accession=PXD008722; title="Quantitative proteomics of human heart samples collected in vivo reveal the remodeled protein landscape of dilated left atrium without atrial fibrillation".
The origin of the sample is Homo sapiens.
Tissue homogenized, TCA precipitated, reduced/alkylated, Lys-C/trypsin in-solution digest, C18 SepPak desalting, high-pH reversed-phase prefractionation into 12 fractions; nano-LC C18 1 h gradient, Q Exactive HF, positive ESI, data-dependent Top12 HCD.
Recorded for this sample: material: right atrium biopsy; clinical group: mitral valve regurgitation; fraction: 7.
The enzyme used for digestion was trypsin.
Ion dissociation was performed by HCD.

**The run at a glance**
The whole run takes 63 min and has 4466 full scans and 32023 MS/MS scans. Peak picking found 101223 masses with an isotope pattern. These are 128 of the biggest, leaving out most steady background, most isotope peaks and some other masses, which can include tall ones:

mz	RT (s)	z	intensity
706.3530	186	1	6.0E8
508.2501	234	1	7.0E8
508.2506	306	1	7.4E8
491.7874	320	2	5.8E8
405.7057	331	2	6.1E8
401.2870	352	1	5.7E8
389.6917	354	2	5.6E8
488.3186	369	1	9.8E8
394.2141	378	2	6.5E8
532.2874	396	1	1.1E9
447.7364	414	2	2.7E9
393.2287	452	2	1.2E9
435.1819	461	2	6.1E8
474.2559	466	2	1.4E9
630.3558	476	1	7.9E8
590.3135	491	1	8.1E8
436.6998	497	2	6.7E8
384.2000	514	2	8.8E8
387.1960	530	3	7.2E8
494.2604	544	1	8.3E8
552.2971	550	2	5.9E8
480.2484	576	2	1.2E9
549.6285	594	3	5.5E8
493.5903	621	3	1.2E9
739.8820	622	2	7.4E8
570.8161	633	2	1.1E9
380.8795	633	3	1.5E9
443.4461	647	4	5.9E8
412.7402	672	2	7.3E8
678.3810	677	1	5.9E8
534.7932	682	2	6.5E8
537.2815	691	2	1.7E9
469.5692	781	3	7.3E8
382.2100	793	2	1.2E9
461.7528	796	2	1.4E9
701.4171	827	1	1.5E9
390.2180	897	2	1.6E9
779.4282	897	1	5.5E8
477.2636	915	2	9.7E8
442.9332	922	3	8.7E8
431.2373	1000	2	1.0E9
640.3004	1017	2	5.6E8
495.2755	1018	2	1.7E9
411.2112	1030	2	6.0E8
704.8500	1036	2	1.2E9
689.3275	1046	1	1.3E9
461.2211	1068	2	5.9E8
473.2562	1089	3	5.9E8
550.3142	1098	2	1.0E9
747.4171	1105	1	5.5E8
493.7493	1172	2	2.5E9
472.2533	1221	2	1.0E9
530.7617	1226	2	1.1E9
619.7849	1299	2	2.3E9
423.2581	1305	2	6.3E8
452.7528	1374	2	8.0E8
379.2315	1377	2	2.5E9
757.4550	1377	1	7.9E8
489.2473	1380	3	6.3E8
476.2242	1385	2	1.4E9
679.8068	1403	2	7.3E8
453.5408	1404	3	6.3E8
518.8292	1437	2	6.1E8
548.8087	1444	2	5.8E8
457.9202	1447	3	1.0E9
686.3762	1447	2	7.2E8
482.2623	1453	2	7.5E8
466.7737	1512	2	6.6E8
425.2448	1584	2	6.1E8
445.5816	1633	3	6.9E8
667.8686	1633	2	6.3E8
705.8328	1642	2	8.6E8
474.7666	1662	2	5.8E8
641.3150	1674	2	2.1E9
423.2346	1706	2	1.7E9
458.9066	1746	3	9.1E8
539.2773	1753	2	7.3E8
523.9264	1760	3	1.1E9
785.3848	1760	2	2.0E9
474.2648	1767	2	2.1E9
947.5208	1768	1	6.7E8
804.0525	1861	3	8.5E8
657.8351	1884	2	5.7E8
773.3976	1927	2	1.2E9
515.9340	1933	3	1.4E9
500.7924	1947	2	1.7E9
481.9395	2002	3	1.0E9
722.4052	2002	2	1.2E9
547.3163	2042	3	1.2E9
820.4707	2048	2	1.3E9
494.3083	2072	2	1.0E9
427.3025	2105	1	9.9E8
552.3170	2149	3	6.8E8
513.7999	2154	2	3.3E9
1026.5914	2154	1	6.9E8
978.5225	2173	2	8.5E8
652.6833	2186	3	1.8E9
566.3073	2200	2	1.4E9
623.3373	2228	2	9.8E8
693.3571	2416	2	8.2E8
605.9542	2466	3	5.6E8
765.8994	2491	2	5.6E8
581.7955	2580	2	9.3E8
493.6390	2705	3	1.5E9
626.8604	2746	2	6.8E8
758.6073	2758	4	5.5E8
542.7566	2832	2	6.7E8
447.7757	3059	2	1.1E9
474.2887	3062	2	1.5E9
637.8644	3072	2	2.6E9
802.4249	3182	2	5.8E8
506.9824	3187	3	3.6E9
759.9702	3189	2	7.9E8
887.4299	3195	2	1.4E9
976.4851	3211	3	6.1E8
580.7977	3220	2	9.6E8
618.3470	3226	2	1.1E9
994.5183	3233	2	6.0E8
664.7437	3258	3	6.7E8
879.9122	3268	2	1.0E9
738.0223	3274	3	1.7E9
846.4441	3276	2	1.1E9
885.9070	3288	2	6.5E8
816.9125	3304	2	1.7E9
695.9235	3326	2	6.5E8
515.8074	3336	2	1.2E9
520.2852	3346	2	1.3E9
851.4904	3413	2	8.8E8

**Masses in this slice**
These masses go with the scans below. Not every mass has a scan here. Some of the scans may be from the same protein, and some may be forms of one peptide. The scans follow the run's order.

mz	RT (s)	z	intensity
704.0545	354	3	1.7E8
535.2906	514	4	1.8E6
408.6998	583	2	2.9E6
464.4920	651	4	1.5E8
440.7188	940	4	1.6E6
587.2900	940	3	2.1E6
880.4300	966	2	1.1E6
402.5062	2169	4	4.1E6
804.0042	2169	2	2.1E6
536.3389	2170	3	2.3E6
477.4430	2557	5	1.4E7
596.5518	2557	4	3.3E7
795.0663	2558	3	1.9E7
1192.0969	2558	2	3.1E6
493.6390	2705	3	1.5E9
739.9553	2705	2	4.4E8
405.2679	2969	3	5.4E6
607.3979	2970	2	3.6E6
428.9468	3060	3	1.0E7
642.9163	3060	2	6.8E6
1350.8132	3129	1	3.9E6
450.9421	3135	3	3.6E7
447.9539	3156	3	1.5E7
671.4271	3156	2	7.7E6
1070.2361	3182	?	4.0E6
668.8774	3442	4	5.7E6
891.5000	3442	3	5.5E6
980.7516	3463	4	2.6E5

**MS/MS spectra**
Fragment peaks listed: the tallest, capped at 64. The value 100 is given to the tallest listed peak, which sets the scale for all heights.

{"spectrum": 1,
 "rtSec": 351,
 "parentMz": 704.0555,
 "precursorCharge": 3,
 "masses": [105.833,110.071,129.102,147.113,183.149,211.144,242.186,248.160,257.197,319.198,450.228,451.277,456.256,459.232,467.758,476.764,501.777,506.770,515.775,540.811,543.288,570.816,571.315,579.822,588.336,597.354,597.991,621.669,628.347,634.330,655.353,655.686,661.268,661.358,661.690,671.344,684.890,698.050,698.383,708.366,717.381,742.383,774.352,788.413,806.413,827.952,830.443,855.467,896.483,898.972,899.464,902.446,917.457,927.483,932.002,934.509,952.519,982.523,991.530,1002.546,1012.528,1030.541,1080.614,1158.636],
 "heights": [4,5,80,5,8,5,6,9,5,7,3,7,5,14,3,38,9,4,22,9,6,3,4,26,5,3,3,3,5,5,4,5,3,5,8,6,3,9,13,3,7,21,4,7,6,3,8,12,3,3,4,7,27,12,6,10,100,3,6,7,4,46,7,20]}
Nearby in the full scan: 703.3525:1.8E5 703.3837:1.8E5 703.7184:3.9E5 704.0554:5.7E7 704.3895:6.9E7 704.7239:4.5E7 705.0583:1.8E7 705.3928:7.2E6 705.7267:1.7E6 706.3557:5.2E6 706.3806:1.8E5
Marked peaks:
110.071: imm H
129.102: b(2)(2+)
147.113: y(1)
183.149: internal PL-CO
211.144: internal PL
242.186: internal IK
248.160: y(2)
257.197: b(2)
319.198: y(3)
450.228: b(8)-H2O(2+)
451.277: b(4)
456.256: y(4)
459.232: b(8)(2+)
467.758: y(9)-H2O(2+)
476.764: y(9)(2+)
506.770: b(9)-H2O(2+)
515.775: b(9)(2+)
540.811: y(10)(2+)
543.288: y(5)
570.816: b(10)-H2O(2+)
571.315: b(10)-H2O(2+) isotope
579.822: b(10)(2+)
588.336: b(5)
597.354: y(11)(2+)
628.347: b(11)(2+)
634.330: internal PLAQSH
661.358: y(18)(3+)
661.690: y(18)(3+) isotope
671.344: y(6)
684.890: b(12)(2+)
698.050: p-H2O(3+)
698.383: p-NH3(3+)
717.381: b(6)
742.383: y(7)
788.413: b(7)
827.952: b(15)(2+)
830.443: y(15)(2+)
855.467: y(8)
896.483: b(16)(2+)
898.972: y(16)(2+)
917.457: b(8)
927.483: y(17)(2+)
932.002: b(17)(2+)
934.509: y(9)-H2O
952.519: y(9)
982.523: b(18)(2+)
991.530: y(18)(2+)
1002.546: a(9)
1012.528: b(9)-H2O
1030.541: b(9)
1080.614: y(10)
1158.636: b(10)
Call: KKGHHEAEIKPLAQSHATK
Confidence: 60%
Runners-up: KKGHHEAELKPLAQSHATK (35%)
These differ only by I and L, which have the same mass.

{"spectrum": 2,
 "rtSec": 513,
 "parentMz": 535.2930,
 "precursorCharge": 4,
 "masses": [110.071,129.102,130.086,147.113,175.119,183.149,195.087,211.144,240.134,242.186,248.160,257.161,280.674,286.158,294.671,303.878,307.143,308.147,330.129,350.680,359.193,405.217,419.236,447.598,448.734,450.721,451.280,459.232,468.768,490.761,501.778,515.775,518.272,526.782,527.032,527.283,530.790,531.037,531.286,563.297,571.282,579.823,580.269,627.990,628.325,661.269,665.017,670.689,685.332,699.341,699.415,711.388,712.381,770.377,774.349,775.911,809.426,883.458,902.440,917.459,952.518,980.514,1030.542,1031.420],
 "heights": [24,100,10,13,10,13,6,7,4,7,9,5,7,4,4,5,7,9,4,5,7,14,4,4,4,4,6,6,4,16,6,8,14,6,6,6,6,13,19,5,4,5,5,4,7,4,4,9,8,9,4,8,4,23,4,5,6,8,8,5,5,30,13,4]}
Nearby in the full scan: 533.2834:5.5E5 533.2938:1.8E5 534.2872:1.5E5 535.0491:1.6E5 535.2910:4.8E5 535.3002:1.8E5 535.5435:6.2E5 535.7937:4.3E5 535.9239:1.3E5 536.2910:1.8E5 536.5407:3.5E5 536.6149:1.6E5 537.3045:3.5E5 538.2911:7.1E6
Marked peaks:
110.071: imm H
129.102: b(2)(2+)
130.086: y(1)-NH3
147.113: y(1)
183.149: internal PL-CO
195.087: internal GH
211.144: internal PL
242.186: internal IK
248.160: y(2)
286.158: b(5)-NH3(2+)
294.671: b(5)(2+)
330.129: internal EAE
350.680: b(6)-NH3(2+)
359.193: b(6)(2+)
419.236: b(11)(3+)
450.721: b(8)-NH3(2+)
451.280: b(4)
459.232: b(8)(2+)
490.761: y(9)(2+)
515.775: b(9)(2+)
530.790: p-H2O(4+)
531.037: p-NH3(4+)
531.286: p-NH3(4+) isotope
563.297: y(15)(3+)
571.282: y(5)
579.823: b(10)(2+)
627.990: y(17)(3+)
628.325: y(17)(3+) isotope
670.689: y(18)(3+)
699.341: y(6)
711.388: y(13)(2+)
770.377: y(7)
775.911: y(14)(2+)
883.458: y(8)
917.459: b(8)
980.514: y(9)
1030.542: b(9)
Call: KKGHHEAEIKPLAQS[+27.9949]HATK
Confidence: 50%
Runners-up: KKGHHEAELKPLAQS[+27.9949]HATK (35%)
These differ only by I and L, which have the same mass.

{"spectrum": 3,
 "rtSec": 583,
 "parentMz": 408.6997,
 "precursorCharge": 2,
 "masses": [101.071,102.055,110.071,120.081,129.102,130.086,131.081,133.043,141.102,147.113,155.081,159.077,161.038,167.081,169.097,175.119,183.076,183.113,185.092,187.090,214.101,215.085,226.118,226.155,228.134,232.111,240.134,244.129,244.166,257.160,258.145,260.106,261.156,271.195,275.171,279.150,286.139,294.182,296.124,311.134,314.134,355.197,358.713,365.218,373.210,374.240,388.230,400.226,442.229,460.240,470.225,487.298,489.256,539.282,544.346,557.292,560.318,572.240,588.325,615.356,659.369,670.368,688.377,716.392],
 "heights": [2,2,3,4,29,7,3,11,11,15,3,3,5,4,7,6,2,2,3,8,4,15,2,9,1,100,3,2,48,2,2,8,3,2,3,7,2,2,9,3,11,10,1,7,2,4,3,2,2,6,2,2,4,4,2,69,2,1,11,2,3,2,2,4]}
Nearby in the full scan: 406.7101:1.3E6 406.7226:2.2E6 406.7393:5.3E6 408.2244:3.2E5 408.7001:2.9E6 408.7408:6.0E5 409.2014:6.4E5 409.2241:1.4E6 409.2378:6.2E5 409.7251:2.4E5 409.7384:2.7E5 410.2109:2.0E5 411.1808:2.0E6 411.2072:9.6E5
Marked peaks:
102.055: imm E
129.102: y(1)-H2O
130.086: y(1)-NH3
133.043: a(1)
147.113: y(1)
167.081: internal PS-H2O
185.092: internal PS
226.155: y(2)-H2O
232.111: a(2)
244.166: y(2)
260.106: b(2)
279.150: y(5)(2+)
296.124: internal PSE-H2O
314.134: internal PSE
355.197: y(3)-H2O
373.210: y(3)
442.229: y(4)-H2O
460.240: y(4)
539.282: y(5)-H2O
557.292: y(5)
Call: C[+57.0215]VPSEPK
Confidence: 99%
Runners-up: none

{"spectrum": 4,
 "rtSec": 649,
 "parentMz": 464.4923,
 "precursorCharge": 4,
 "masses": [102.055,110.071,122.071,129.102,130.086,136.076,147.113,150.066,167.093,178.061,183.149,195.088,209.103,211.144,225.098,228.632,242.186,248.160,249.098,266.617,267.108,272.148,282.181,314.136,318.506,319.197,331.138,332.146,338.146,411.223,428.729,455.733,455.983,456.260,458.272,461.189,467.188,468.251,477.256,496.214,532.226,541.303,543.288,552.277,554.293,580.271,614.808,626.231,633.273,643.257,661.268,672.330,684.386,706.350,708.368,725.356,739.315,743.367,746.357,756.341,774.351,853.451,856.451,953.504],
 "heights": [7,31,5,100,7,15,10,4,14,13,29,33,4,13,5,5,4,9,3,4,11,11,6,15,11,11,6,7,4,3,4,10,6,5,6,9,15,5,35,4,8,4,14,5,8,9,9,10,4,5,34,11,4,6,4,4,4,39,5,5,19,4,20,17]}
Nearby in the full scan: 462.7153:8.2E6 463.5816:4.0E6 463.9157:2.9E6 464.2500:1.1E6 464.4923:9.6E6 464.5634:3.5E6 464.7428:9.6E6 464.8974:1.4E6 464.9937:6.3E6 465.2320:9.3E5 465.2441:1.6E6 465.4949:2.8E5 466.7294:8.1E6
Marked peaks:
102.055: imm E
110.071: imm H
129.102: y(1)-H2O
130.086: y(1)-NH3
147.113: y(1)
167.093: a(2)
183.149: internal PL-CO
195.088: b(2)
209.103: internal HA
211.144: internal PL
225.098: internal SH
228.632: y(4)(2+)
242.186: internal IK
248.160: y(2)
249.098: internal HE-H2O
266.617: b(5)(2+)
267.108: internal HE
272.148: y(5)(2+)
282.181: internal PLA
314.136: b(3)-H2O
318.506: y(9)(3+)
319.197: y(3)
331.138: b(6)(2+)
332.146: b(3)
338.146: internal HEA
411.223: internal PLAQ[+0.9840]
428.729: y(8)(2+)
456.260: y(4)
461.189: b(4)
467.188: internal HEAE
468.251: y(9)-H2O(2+)
477.256: y(9)(2+)
532.226: b(5)
541.303: y(10)(2+)
543.288: y(5)
554.293: y(15)(3+)
633.273: a(6)
643.257: b(6)-H2O
661.268: b(6)
672.330: y(6)
725.356: y(7)-H2O
743.367: y(7)
746.357: a(7)
756.341: b(7)-H2O
774.351: b(7)
856.451: y(8)
953.504: y(9)
Call: GHHEAEIKPLAQ[+0.9840]SHATK
Confidence: 55%
Runners-up: GHHEAELKPLAQ[+0.9840]SHATK (40%)
These differ only by I and L, which have the same mass.

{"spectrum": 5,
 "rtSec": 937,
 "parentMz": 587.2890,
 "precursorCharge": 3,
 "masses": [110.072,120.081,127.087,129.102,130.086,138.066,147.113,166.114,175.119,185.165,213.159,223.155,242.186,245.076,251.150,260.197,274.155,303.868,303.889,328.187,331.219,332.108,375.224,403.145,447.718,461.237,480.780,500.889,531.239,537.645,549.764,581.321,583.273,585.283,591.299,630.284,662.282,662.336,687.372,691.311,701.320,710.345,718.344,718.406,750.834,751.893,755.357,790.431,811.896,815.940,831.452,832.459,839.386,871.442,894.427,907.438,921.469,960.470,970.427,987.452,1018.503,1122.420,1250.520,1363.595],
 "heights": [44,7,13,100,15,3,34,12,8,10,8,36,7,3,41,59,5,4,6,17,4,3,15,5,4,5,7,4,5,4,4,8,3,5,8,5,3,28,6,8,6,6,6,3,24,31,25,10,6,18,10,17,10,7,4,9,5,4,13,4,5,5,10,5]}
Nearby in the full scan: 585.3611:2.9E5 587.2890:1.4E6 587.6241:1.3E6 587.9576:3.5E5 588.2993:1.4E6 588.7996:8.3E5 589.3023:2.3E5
Marked peaks:
110.072: imm H
129.102: y(1)-H2O
130.086: y(1)-NH3
147.113: y(1)
223.155: a(2)
242.186: y(2)-H2O
245.076: internal ED
251.150: b(2)
260.197: y(2)
332.108: internal SED
375.224: y(3)
403.145: internal ASED
461.237: y(8)(2+)
549.764: b(9)(2+)
583.273: y(10)(2+)
585.283: b(10)(2+)
591.299: y(5)
662.336: y(6)
691.311: y(12)(2+)
710.345: b(6)
750.834: b(13)(2+)
755.357: y(13)(2+)
790.431: y(7)
811.896: y(14)(2+)
839.386: b(7)
921.469: y(8)
970.427: b(8)
1363.595: y(12)-H2O
Call: HLKSEDEMKASEDLK
Confidence: 99%
Runners-up: none

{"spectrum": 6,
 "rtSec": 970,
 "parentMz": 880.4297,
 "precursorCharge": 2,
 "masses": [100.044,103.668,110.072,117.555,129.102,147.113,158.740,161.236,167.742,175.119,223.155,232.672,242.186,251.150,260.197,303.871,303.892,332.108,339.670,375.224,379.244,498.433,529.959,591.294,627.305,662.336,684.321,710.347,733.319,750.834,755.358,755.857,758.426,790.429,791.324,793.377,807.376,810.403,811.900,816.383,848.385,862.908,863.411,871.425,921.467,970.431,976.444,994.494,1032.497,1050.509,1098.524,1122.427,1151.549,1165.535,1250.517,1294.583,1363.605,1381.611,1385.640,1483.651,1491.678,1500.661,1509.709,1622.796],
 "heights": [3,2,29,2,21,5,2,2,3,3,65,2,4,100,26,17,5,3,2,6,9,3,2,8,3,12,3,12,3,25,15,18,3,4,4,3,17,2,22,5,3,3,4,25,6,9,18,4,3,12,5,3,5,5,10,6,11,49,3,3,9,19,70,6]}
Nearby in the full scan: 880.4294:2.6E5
The same neutral mass as scan 5, at another charge. Recurring here: that scan's y(2), y(3), y(5), y(6), y(7), y(8), y(13)(2+) and y(14)(2+).
Marked peaks:
110.072: imm H
129.102: y(1)-H2O
147.113: y(1)
223.155: a(2)
242.186: y(2)-H2O
251.150: b(2)
260.197: y(2)
332.108: internal SED
375.224: y(3)
379.244: b(3)
591.294: y(5)
662.336: y(6)
684.321: b(12)-H2O(2+)
710.347: b(6)
750.834: b(13)(2+)
755.358: y(13)(2+)
755.857: y(13)(2+) isotope
790.429: y(7)
807.376: b(14)(2+)
811.900: y(14)(2+)
871.425: p-H2O(2+)
921.467: y(8)
970.431: b(8)
1032.497: y(9)-H2O
1050.509: y(9)
1098.524: b(9)
1151.549: b(10)-H2O
1165.535: y(10)
1294.583: y(11)
1363.605: y(12)-H2O
1381.611: y(12)
1385.640: b(12)
1500.661: b(13)
1509.709: y(13)
1622.796: y(14)
Call: HLKSEDEMKASEDLK
Confidence: 99%
Runners-up: none

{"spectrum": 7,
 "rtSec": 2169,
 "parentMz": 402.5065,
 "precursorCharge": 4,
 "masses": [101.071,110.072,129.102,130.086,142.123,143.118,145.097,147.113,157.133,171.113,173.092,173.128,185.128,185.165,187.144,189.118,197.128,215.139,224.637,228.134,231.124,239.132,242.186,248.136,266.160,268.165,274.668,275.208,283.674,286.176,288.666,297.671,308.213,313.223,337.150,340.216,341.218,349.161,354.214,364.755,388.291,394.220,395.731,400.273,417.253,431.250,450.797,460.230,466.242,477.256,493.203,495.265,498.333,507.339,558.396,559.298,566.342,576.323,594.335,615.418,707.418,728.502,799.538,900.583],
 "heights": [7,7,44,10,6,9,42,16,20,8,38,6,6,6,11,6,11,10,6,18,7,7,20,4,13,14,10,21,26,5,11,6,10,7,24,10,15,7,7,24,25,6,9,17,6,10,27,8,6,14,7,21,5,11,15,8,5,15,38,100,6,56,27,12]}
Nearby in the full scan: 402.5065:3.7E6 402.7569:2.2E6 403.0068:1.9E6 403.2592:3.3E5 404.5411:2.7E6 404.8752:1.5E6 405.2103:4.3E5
Marked peaks:
110.072: imm H
129.102: y(1)-H2O
130.086: y(1)-NH3
143.118: internal LG-CO
145.097: internal AT-CO
147.113: y(1)
157.133: internal AL-CO
171.113: internal LG
173.092: internal AT
185.128: internal AL
187.144: internal LT-CO
197.128: internal LT-H2O
215.139: internal LT
228.134: internal LGG
239.132: b(5)-H2O(2+)
242.186: internal LK
248.136: b(5)(2+)
266.160: b(2)
268.165: internal LTA-H2O
275.208: y(2)
286.176: internal LTA
288.666: b(6)-H2O(2+)
297.671: b(6)(2+)
308.213: y(6)(2+)
341.218: internal LGGI
354.214: b(7)(2+)
364.755: y(7)(2+)
388.291: y(3)
394.220: b(4)
395.731: b(8)-H2O(2+)
400.273: y(8)(2+)
431.250: b(9)-H2O(2+)
450.797: y(9)(2+)
477.256: b(5)-H2O
495.265: b(5)
498.333: y(10)-H2O(2+)
507.339: y(10)(2+)
558.396: y(5)
566.342: a(6)
576.323: b(6)-H2O
594.335: b(6)
615.418: y(6)
707.418: b(7)
728.502: y(7)
799.538: y(8)
900.583: y(9)
Call: KHGATVLTALGGILKK
Confidence: 99%
Runners-up: none

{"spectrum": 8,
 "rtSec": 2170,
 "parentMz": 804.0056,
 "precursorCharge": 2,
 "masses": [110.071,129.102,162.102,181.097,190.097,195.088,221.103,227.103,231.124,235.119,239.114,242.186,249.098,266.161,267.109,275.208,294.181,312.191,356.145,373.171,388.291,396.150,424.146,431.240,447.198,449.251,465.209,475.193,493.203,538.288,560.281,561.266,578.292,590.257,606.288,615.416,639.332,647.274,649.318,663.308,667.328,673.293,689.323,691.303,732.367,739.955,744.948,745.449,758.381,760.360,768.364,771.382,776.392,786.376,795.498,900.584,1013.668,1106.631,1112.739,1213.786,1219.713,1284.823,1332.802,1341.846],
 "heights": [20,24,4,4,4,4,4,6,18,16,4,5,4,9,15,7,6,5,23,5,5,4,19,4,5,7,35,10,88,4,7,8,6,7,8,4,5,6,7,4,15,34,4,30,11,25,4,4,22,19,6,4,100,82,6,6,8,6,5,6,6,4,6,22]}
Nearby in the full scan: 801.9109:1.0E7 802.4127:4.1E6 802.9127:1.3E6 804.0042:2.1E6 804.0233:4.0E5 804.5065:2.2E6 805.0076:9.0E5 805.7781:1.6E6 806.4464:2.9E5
Same neutral mass as scan 7, in a different charge state and at about the same time. The peaks in common include scan 7's b(2), y(2), y(3), y(6) and y(9).
Marked peaks:
110.071: imm H
129.102: y(1)-H2O
266.161: b(2)
275.208: y(2)
388.291: y(3)
615.416: y(6)
739.955: y(15)(2+)
900.584: y(9)
1013.668: y(10)
1106.631: b(12)
1112.739: y(11)
1213.786: y(12)
1219.713: b(13)
1284.823: y(13)
1332.802: b(14)
1341.846: y(14)
Call: KHGATVLTALGGILKK
Confidence: 99%
Runners-up: none

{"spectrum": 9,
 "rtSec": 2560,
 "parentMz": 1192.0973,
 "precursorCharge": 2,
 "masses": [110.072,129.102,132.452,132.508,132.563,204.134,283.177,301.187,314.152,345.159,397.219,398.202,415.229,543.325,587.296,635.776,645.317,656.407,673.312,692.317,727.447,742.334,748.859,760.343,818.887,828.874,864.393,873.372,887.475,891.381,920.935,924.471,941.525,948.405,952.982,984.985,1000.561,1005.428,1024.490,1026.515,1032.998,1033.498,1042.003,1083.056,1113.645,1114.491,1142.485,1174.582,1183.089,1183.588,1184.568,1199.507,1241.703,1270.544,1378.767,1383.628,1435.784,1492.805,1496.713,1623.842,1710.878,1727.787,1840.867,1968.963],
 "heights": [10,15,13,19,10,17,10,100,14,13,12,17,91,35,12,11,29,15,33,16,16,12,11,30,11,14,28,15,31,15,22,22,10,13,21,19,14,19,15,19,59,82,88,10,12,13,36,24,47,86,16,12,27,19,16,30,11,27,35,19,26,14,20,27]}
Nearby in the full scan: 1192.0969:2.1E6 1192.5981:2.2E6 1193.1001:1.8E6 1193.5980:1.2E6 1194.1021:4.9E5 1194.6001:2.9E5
Marked peaks:
110.072: imm H
129.102: y(1)-H2O
204.134: y(2)
283.177: y(3)-H2O
301.187: y(3)
314.152: b(3)-H2O
345.159: internal IC[+57.0215]A
397.219: y(4)-H2O
398.202: y(4)-NH3
415.229: y(4)
543.325: y(5)
635.776: b(13)(2+)
645.317: a(6)
656.407: y(6)
673.312: b(6)
692.317: b(14)(2+)
727.447: y(7)
742.334: b(7)-H2O
748.859: b(15)(2+)
760.343: b(7)
828.874: b(16)(2+)
864.393: b(17)(2+)
873.372: b(8)-H2O
887.475: y(8)
891.381: b(8)
920.935: b(18)(2+)
924.471: y(18)(2+)
948.405: b(9)
952.982: y(19)(2+)
984.985: b(19)(2+)
1000.561: y(9)
1005.428: b(10)
1026.515: y(20)(2+)
1032.998: b(20)-H2O(2+)
1033.498: b(20)-NH3(2+)
1042.003: b(20)(2+)
1083.056: y(21)(2+)
1113.645: y(10)
1114.491: a(11)
1142.485: b(11)
1183.089: p-H2O(2+)
1183.588: p-NH3(2+)
1199.507: b(12)
1241.703: y(12)
1270.544: b(13)
1378.767: y(13)
1383.628: b(14)
1435.784: y(14)
1492.805: y(15)
1496.713: b(15)
1623.842: y(16)
1710.878: y(17)
1727.787: b(17)
1840.867: b(18)
1968.963: b(19)
Call: MSIFGHSMGGHGALIC[+57.0215]ALKNPGK
Confidence: 99%
Runners-up: none

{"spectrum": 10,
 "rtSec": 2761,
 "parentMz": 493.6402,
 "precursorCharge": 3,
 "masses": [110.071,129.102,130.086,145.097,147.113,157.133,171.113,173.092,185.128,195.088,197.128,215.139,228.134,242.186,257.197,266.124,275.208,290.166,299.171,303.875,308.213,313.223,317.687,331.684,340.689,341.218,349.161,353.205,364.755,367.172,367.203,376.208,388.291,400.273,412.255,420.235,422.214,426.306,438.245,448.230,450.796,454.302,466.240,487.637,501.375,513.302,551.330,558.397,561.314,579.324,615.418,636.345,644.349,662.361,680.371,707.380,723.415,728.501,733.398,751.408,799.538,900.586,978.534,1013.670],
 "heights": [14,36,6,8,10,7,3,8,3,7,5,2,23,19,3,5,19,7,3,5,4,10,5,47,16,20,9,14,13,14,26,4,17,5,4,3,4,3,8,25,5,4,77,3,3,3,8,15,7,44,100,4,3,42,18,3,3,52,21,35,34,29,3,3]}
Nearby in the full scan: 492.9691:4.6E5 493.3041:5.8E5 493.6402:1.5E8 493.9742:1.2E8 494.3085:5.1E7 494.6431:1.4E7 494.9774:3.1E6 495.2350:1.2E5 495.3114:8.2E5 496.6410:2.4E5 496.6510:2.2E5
Against scan 8, the neutral mass is about 128.10 Da lighter. Recurring here: that scan's y(2), y(3), y(6), y(9) and y(10). Shifted by that mass: that scan's b(12) to 978.534 (b(11) here).
Marked peaks:
110.071: imm H
129.102: y(1)-H2O
130.086: y(1)-NH3
145.097: internal AT-CO
147.113: y(1)
157.133: internal AL-CO
171.113: internal LG
173.092: internal AT
185.128: internal AL
195.088: b(2)
197.128: internal LT-H2O
215.139: internal LT
228.134: internal LGG
242.186: internal LK
257.197: y(2)-H2O
266.124: b(3)
275.208: y(2)
290.166: b(6)(2+)
299.171: internal ALGG
308.213: y(6)(2+)
331.684: b(7)-H2O(2+)
340.689: b(7)(2+)
341.218: internal LGGI
349.161: b(4)-H2O
364.755: y(7)(2+)
367.172: b(4)
367.203: b(8)-H2O(2+)
376.208: b(8)(2+)
388.291: y(3)
400.273: y(8)(2+)
438.245: a(5)
448.230: b(5)-H2O
450.796: y(9)(2+)
466.240: b(5)
487.637: p-H2O(3+)
501.375: y(4)
551.330: a(6)
558.397: y(5)
561.314: b(6)-H2O
579.324: b(6)
615.418: y(6)
662.361: b(7)-H2O
680.371: b(7)
723.415: a(8)
728.501: y(7)
733.398: b(8)-H2O
751.408: b(8)
799.538: y(8)
900.586: y(9)
978.534: b(11)
1013.670: y(10)
Call: HGATVLTALGGILKK
Confidence: 99%
Runners-up: none

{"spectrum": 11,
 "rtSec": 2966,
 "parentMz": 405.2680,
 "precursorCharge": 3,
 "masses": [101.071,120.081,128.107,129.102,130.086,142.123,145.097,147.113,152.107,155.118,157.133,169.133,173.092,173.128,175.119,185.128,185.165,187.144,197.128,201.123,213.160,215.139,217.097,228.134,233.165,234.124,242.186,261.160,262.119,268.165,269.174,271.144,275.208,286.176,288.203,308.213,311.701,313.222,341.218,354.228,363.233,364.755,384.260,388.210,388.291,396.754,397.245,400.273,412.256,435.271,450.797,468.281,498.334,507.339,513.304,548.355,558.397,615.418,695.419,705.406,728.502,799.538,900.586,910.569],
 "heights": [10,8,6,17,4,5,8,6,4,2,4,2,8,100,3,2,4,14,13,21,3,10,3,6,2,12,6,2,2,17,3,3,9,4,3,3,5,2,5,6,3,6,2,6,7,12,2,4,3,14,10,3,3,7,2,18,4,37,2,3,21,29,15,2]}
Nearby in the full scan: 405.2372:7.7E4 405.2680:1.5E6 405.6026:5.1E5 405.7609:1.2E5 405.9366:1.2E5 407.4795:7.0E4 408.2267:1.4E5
Compared with scan 10, this peptide measures about 265.12 Da lighter. Recurring here: scan 10's y(6), y(6)(2+), y(7), y(7)(2+), y(8), y(8)(2+), y(9) and y(9)(2+). Moved by the same mass: scan 10's b(5) to 201.123 (b(2) here).
Marked peaks:
129.102: y(1)-H2O
130.086: y(1)-NH3
145.097: internal TA-CO
147.113: y(1)
157.133: internal AL-CO
173.092: internal TA
173.128: a(2)
185.128: internal AL
185.165: internal VL-CO
187.144: internal LT-CO
197.128: internal LT-H2O
201.123: b(2)
213.160: internal VL
215.139: internal LT
228.134: internal LGG
242.186: internal LK
268.165: internal LTA-H2O
275.208: y(2)
286.176: internal LTA
308.213: y(6)(2+)
341.218: internal LGGI
364.755: y(7)(2+)
388.291: y(3)
397.245: b(4)-H2O
400.273: y(8)(2+)
450.797: y(9)(2+)
468.281: b(5)-H2O
498.334: y(10)-H2O(2+)
507.339: y(10)(2+)
548.355: y(11)-NH3(2+)
558.397: y(5)
615.418: y(6)
728.502: y(7)
799.538: y(8)
900.586: y(9)
Call: TVLTALGGILKK
Confidence: 99%
Runners-up: none

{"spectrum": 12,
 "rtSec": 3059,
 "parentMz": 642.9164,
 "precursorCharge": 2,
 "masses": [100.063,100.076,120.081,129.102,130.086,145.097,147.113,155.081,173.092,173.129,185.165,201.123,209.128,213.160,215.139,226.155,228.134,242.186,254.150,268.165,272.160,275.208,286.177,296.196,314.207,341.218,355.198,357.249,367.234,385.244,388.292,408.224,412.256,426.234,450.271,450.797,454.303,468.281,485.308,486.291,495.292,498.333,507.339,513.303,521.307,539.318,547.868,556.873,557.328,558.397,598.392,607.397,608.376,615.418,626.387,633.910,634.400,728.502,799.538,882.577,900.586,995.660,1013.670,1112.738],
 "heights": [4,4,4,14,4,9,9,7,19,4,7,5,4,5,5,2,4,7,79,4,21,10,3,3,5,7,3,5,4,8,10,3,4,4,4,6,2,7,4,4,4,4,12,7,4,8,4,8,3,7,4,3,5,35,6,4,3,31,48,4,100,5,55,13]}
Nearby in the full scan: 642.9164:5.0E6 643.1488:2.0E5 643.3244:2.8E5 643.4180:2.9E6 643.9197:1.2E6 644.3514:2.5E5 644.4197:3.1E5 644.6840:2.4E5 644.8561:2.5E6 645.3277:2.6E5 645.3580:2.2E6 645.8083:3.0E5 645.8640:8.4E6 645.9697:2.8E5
Against scan 11, the neutral mass is about 71.04 Da heavier. Shared peaks include scan 11's y(3), y(5), y(6), y(7), y(8), y(9), y(9)(2+) and y(10)(2+). Moved by the same mass: that scan's b(2) to 272.160 (b(3) here).
Marked peaks:
129.102: y(1)-H2O
130.086: y(1)-NH3
145.097: a(2)
147.113: y(1)
155.081: b(2)-H2O
173.092: b(2)
173.129: internal TV-CO
185.165: internal VL-CO
201.123: internal TV
213.160: internal VL
215.139: internal LT
228.134: internal LGG
242.186: internal LK
254.150: b(3)-H2O
268.165: internal LTA-H2O
272.160: b(3)
275.208: y(2)
286.177: internal LTA
296.196: internal TVL-H2O
314.207: internal TVL
341.218: internal LGGI
357.249: a(4)
367.234: b(4)-H2O
385.244: b(4)
388.292: y(3)
450.797: y(9)(2+)
468.281: b(5)-H2O
486.291: b(5)
498.333: y(10)-H2O(2+)
507.339: y(10)(2+)
539.318: b(6)-H2O
547.868: y(11)-H2O(2+)
556.873: y(11)(2+)
557.328: b(6)
558.397: y(5)
598.392: y(6)-NH3
607.397: y(12)(2+)
615.418: y(6)
633.910: p-H2O(2+)
634.400: p-NH3(2+)
728.502: y(7)
799.538: y(8)
882.577: y(9)-H2O
900.586: y(9)
995.660: y(10)-H2O
1013.670: y(10)
1112.738: y(11)
Call: ATVLTALGGILKK
Confidence: 99%
Runners-up: none

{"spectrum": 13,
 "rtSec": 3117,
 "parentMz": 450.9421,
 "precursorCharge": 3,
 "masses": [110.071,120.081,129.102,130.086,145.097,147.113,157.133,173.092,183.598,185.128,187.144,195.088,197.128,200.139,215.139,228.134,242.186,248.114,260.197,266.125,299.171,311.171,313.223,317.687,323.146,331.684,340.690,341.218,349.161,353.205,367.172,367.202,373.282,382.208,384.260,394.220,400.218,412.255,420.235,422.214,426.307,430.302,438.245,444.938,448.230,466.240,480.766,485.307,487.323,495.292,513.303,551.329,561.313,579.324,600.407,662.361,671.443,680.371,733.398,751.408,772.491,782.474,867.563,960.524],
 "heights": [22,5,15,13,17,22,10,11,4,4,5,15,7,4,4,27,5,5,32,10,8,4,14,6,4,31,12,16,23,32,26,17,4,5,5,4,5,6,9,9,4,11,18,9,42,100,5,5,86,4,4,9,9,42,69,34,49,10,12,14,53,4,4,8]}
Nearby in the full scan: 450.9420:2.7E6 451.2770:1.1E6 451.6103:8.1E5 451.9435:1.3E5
Relative to scan 10, this peptide measures about 128.09 Da lighter. Shared peaks include that scan's b(3), b(4), b(5), b(6), b(7), b(7)(2+), b(8) and y(1). Moved by the same mass: scan 10's y(3) to 260.197 (y(2) here), y(4) to 373.282 (y(3) here), y(5) to 430.302 (y(4) here), y(6) to 487.323 (y(5) here), y(7) to 600.407 (y(6) here).
Marked peaks:
110.071: imm H
129.102: y(1)-H2O
130.086: y(1)-NH3
145.097: internal AT-CO
147.113: y(1)
157.133: internal AL-CO
173.092: internal AT
185.128: internal AL
187.144: y(3)(2+)
195.088: b(2)
197.128: internal LT-H2O
215.139: internal LT
228.134: internal LGG
242.186: y(2)-H2O
248.114: b(3)-H2O
260.197: y(2)
266.125: b(3)
299.171: internal ALGG
331.684: b(7)-H2O(2+)
340.690: b(7)(2+)
341.218: internal LGGI
349.161: b(4)-H2O
367.172: b(4)
367.202: b(8)-H2O(2+)
373.282: y(3)
430.302: y(4)
438.245: a(5)
444.938: p-H2O(3+)
448.230: b(5)-H2O
466.240: b(5)
480.766: b(11)-H2O(2+)
487.323: y(5)
551.329: a(6)
561.313: b(6)-H2O
579.324: b(6)
600.407: y(6)
662.361: b(7)-H2O
671.443: y(7)
680.371: b(7)
733.398: b(8)-H2O
751.408: b(8)
772.491: y(8)
867.563: y(9)-H2O
960.524: b(11)-H2O
Call: HGATVLTALGGILK
Confidence: 99%
Runners-up: none

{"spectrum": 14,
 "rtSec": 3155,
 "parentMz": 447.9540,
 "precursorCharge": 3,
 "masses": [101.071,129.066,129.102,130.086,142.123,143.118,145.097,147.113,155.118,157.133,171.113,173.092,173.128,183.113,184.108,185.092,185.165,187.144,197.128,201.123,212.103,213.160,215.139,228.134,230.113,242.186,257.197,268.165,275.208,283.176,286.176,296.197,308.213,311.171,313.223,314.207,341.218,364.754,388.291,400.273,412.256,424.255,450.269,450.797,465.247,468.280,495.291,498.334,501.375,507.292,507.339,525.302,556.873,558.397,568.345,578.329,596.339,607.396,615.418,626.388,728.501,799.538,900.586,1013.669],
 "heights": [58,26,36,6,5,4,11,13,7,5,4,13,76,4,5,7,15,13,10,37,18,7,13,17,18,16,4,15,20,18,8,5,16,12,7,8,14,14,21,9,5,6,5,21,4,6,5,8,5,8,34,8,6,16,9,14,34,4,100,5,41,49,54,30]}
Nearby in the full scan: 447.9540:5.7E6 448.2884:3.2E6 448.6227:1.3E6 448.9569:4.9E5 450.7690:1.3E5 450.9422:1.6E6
Relative to scan 12, this peptide measures about 57.02 Da heavier. Shared peaks include that scan's y(7), y(8), y(9), y(9)(2+), y(10), y(10)(2+), y(11)(2+) and y(12)(2+). Shifted by that mass: scan 12's b(2) to 230.113 (b(3) here).
Marked peaks:
101.071: a(2)
129.066: b(2)
129.102: y(1)-H2O
130.086: y(1)-NH3
143.118: internal LG-CO
145.097: internal AT-CO
147.113: y(1)
171.113: internal LG
173.092: internal AT
173.128: internal TV-CO
183.113: internal TV-H2O
185.165: internal VL-CO
187.144: internal LT-CO
197.128: internal LT-H2O
201.123: internal TV
212.103: b(3)-H2O
213.160: internal VL
215.139: internal LT
228.134: internal LGG
230.113: b(3)
242.186: internal LK
257.197: y(2)-H2O
268.165: internal LTA-H2O
275.208: y(2)
286.176: internal LTA
296.197: internal TVL-H2O
308.213: y(6)(2+)
311.171: b(4)-H2O
314.207: internal TVL
341.218: internal LGGI
364.754: y(7)(2+)
388.291: y(3)
400.273: y(8)(2+)
424.255: b(5)-H2O
450.797: y(9)(2+)
498.334: y(10)-H2O(2+)
501.375: y(4)
507.339: y(10)(2+)
525.302: b(6)-H2O
556.873: y(11)(2+)
558.397: y(5)
596.339: b(7)-H2O
607.396: y(12)(2+)
615.418: y(6)
728.501: y(7)
799.538: y(8)
900.586: y(9)
1013.669: y(10)
Call: GATVLTALGGILKK
Confidence: 99%
Runners-up: none

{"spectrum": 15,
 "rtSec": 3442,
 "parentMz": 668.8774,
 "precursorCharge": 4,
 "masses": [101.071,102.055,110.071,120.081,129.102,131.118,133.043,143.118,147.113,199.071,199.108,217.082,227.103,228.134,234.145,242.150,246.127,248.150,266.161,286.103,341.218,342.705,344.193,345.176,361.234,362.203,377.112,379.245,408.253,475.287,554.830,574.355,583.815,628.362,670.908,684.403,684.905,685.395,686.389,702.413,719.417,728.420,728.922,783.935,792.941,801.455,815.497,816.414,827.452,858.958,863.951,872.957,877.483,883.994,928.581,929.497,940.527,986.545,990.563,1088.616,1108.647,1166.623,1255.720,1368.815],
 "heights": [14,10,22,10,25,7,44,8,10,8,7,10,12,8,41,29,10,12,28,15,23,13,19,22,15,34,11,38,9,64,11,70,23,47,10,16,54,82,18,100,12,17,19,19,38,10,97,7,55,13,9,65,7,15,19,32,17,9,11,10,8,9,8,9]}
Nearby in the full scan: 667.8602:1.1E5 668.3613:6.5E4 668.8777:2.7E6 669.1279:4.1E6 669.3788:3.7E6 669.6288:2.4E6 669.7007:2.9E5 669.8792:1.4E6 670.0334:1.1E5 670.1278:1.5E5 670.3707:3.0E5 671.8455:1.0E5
Marked peaks:
101.071: imm Q
102.055: imm E
110.071: imm H
120.081: imm F
129.102: y(1)-H2O
133.043: imm C(cam)
147.113: y(1)
199.071: internal SE-H2O
217.082: internal SE
228.134: internal QV
234.145: y(2)
242.150: internal IQ
248.150: b(2)-H2O
266.161: b(2)
341.218: internal IQV
342.705: y(6)-H2O(2+)
344.193: y(3)-H2O
345.176: y(3)-NH3
361.234: b(3)-H2O
362.203: y(3)
377.112: internal SEC[+57.0215]
379.245: b(3)
408.253: y(7)(2+)
475.287: y(4)
554.830: b(9)(2+)
574.355: y(5)
628.362: b(10)(2+)
684.403: y(6)-H2O
684.905: b(11)(2+)
702.413: y(6)
719.417: b(12)-H2O(2+)
728.420: b(12)(2+)
728.922: b(12)(2+) isotope
783.935: b(13)-H2O(2+)
792.941: b(13)(2+)
815.497: y(7)
863.951: b(14)-H2O(2+)
872.957: b(14)(2+)
928.581: y(8)
929.497: b(15)(2+)
1088.616: y(9)
1108.647: b(9)
1255.720: b(10)
Call: HKIPVKYLEFISEC[+57.0215]IIQVLQSK
Confidence: 99%
Runners-up: none

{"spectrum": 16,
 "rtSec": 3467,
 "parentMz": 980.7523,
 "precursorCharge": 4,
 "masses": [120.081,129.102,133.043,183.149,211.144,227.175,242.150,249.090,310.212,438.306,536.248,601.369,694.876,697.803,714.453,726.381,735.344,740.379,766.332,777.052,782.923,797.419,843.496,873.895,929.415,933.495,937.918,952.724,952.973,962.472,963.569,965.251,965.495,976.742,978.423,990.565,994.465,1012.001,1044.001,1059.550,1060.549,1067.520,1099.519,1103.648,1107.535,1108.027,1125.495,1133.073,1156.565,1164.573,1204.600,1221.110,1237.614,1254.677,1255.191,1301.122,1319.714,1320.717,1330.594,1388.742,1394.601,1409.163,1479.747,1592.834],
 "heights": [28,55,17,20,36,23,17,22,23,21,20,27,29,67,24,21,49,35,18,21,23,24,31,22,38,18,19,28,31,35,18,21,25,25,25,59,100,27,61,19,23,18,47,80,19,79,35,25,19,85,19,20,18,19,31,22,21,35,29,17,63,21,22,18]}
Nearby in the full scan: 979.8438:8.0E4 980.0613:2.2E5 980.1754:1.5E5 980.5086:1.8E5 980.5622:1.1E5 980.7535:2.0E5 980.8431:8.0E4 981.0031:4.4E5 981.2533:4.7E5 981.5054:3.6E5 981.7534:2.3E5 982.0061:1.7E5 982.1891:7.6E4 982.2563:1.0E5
Marked peaks:
120.081: imm F
129.102: y(1)-H2O
133.043: imm C(cam)
183.149: a(2)
211.144: b(2)
227.175: internal II
242.150: internal IQ
310.212: b(3)
438.306: b(4)
536.248: y(5)
601.369: b(5)
697.803: y(14)(2+)
714.453: b(6)
735.344: y(7)
740.379: b(12)(2+)
766.332: y(15)(2+)
843.496: b(7)
873.895: y(17)(2+)
929.415: y(18)-NH3(2+)
937.918: y(18)(2+)
962.472: y(19)-CH4SO(2+)
978.423: y(10)
990.565: b(8)
994.465: y(19)(2+)
1012.001: y(20)-CH4SO(2+)
1044.001: y(20)(2+)
1099.519: y(21)-NH3(2+)
1103.648: b(9)
1108.027: y(21)(2+)
1125.495: y(11)
1164.573: y(22)(2+)
1221.110: y(23)(2+)
1254.677: b(21)-H2O(2+)
1301.122: y(24)(2+)
1319.714: b(11)
1330.594: y(14)-CH4SO
1394.601: y(14)
1409.163: y(26)(2+)
1479.747: b(12)
1592.834: b(13)
Call: IPVKYLEFISEC[+57.0215]IIQVLQSKHPGDFGADAQGAM[+15.9949]NK
Confidence: 99%
Runners-up: none

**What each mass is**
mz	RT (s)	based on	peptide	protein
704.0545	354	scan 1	KKGHHEAEIKPLAQSHATK (I or L uncertain)	MB
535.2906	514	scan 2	KKGHHEAEIKPLAQS[+27.9949]HATK (I or L uncertain)	MB
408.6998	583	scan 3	C[+57.0215]VPSEPK	PDE12
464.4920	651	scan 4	GHHEAEIKPLAQ[+0.9840]SHATK (I or L uncertain)	MB
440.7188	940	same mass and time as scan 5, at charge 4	HLKSEDEMKASEDLK	MB
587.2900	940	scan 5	HLKSEDEMKASEDLK	MB
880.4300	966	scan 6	HLKSEDEMKASEDLK	MB
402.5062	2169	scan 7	KHGATVLTALGGILKK	MB
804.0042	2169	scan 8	KHGATVLTALGGILKK	MB
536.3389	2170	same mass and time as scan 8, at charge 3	KHGATVLTALGGILKK	MB
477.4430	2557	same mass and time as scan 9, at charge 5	MSIFGHSMGGHGALIC[+57.0215]ALKNPGK	ESD
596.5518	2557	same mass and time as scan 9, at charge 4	MSIFGHSMGGHGALIC[+57.0215]ALKNPGK	ESD
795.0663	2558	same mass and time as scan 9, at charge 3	MSIFGHSMGGHGALIC[+57.0215]ALKNPGK	ESD
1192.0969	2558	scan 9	MSIFGHSMGGHGALIC[+57.0215]ALKNPGK	ESD
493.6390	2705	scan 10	HGATVLTALGGILKK	MB
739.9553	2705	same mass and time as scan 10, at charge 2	HGATVLTALGGILKK	MB
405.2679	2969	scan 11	TVLTALGGILKK	MB
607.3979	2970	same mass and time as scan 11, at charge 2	TVLTALGGILKK	MB
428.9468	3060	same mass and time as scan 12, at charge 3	ATVLTALGGILKK	MB
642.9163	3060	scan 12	ATVLTALGGILKK	MB
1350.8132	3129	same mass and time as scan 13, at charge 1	HGATVLTALGGILK	MB
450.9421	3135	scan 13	HGATVLTALGGILK	MB
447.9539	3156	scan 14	GATVLTALGGILKK	MB
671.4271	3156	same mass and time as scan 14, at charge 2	GATVLTALGGILKK	MB
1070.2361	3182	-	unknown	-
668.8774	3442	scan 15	HKIPVKYLEFISEC[+57.0215]IIQVLQSK	MB
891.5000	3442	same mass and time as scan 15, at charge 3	HKIPVKYLEFISEC[+57.0215]IIQVLQSK	MB
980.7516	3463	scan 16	IPVKYLEFISEC[+57.0215]IIQVLQSKHPGDFGADAQGAM[+15.9949]NK	MB

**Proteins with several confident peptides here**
- Scans 1, 2, 4, 5, 6, 7, 8, 10, 11, 12, 13, 14, 15 and 16: 11 peptides of Myoglobin (MB, P02144). These scans cover residues 49-134 of its 154 residues.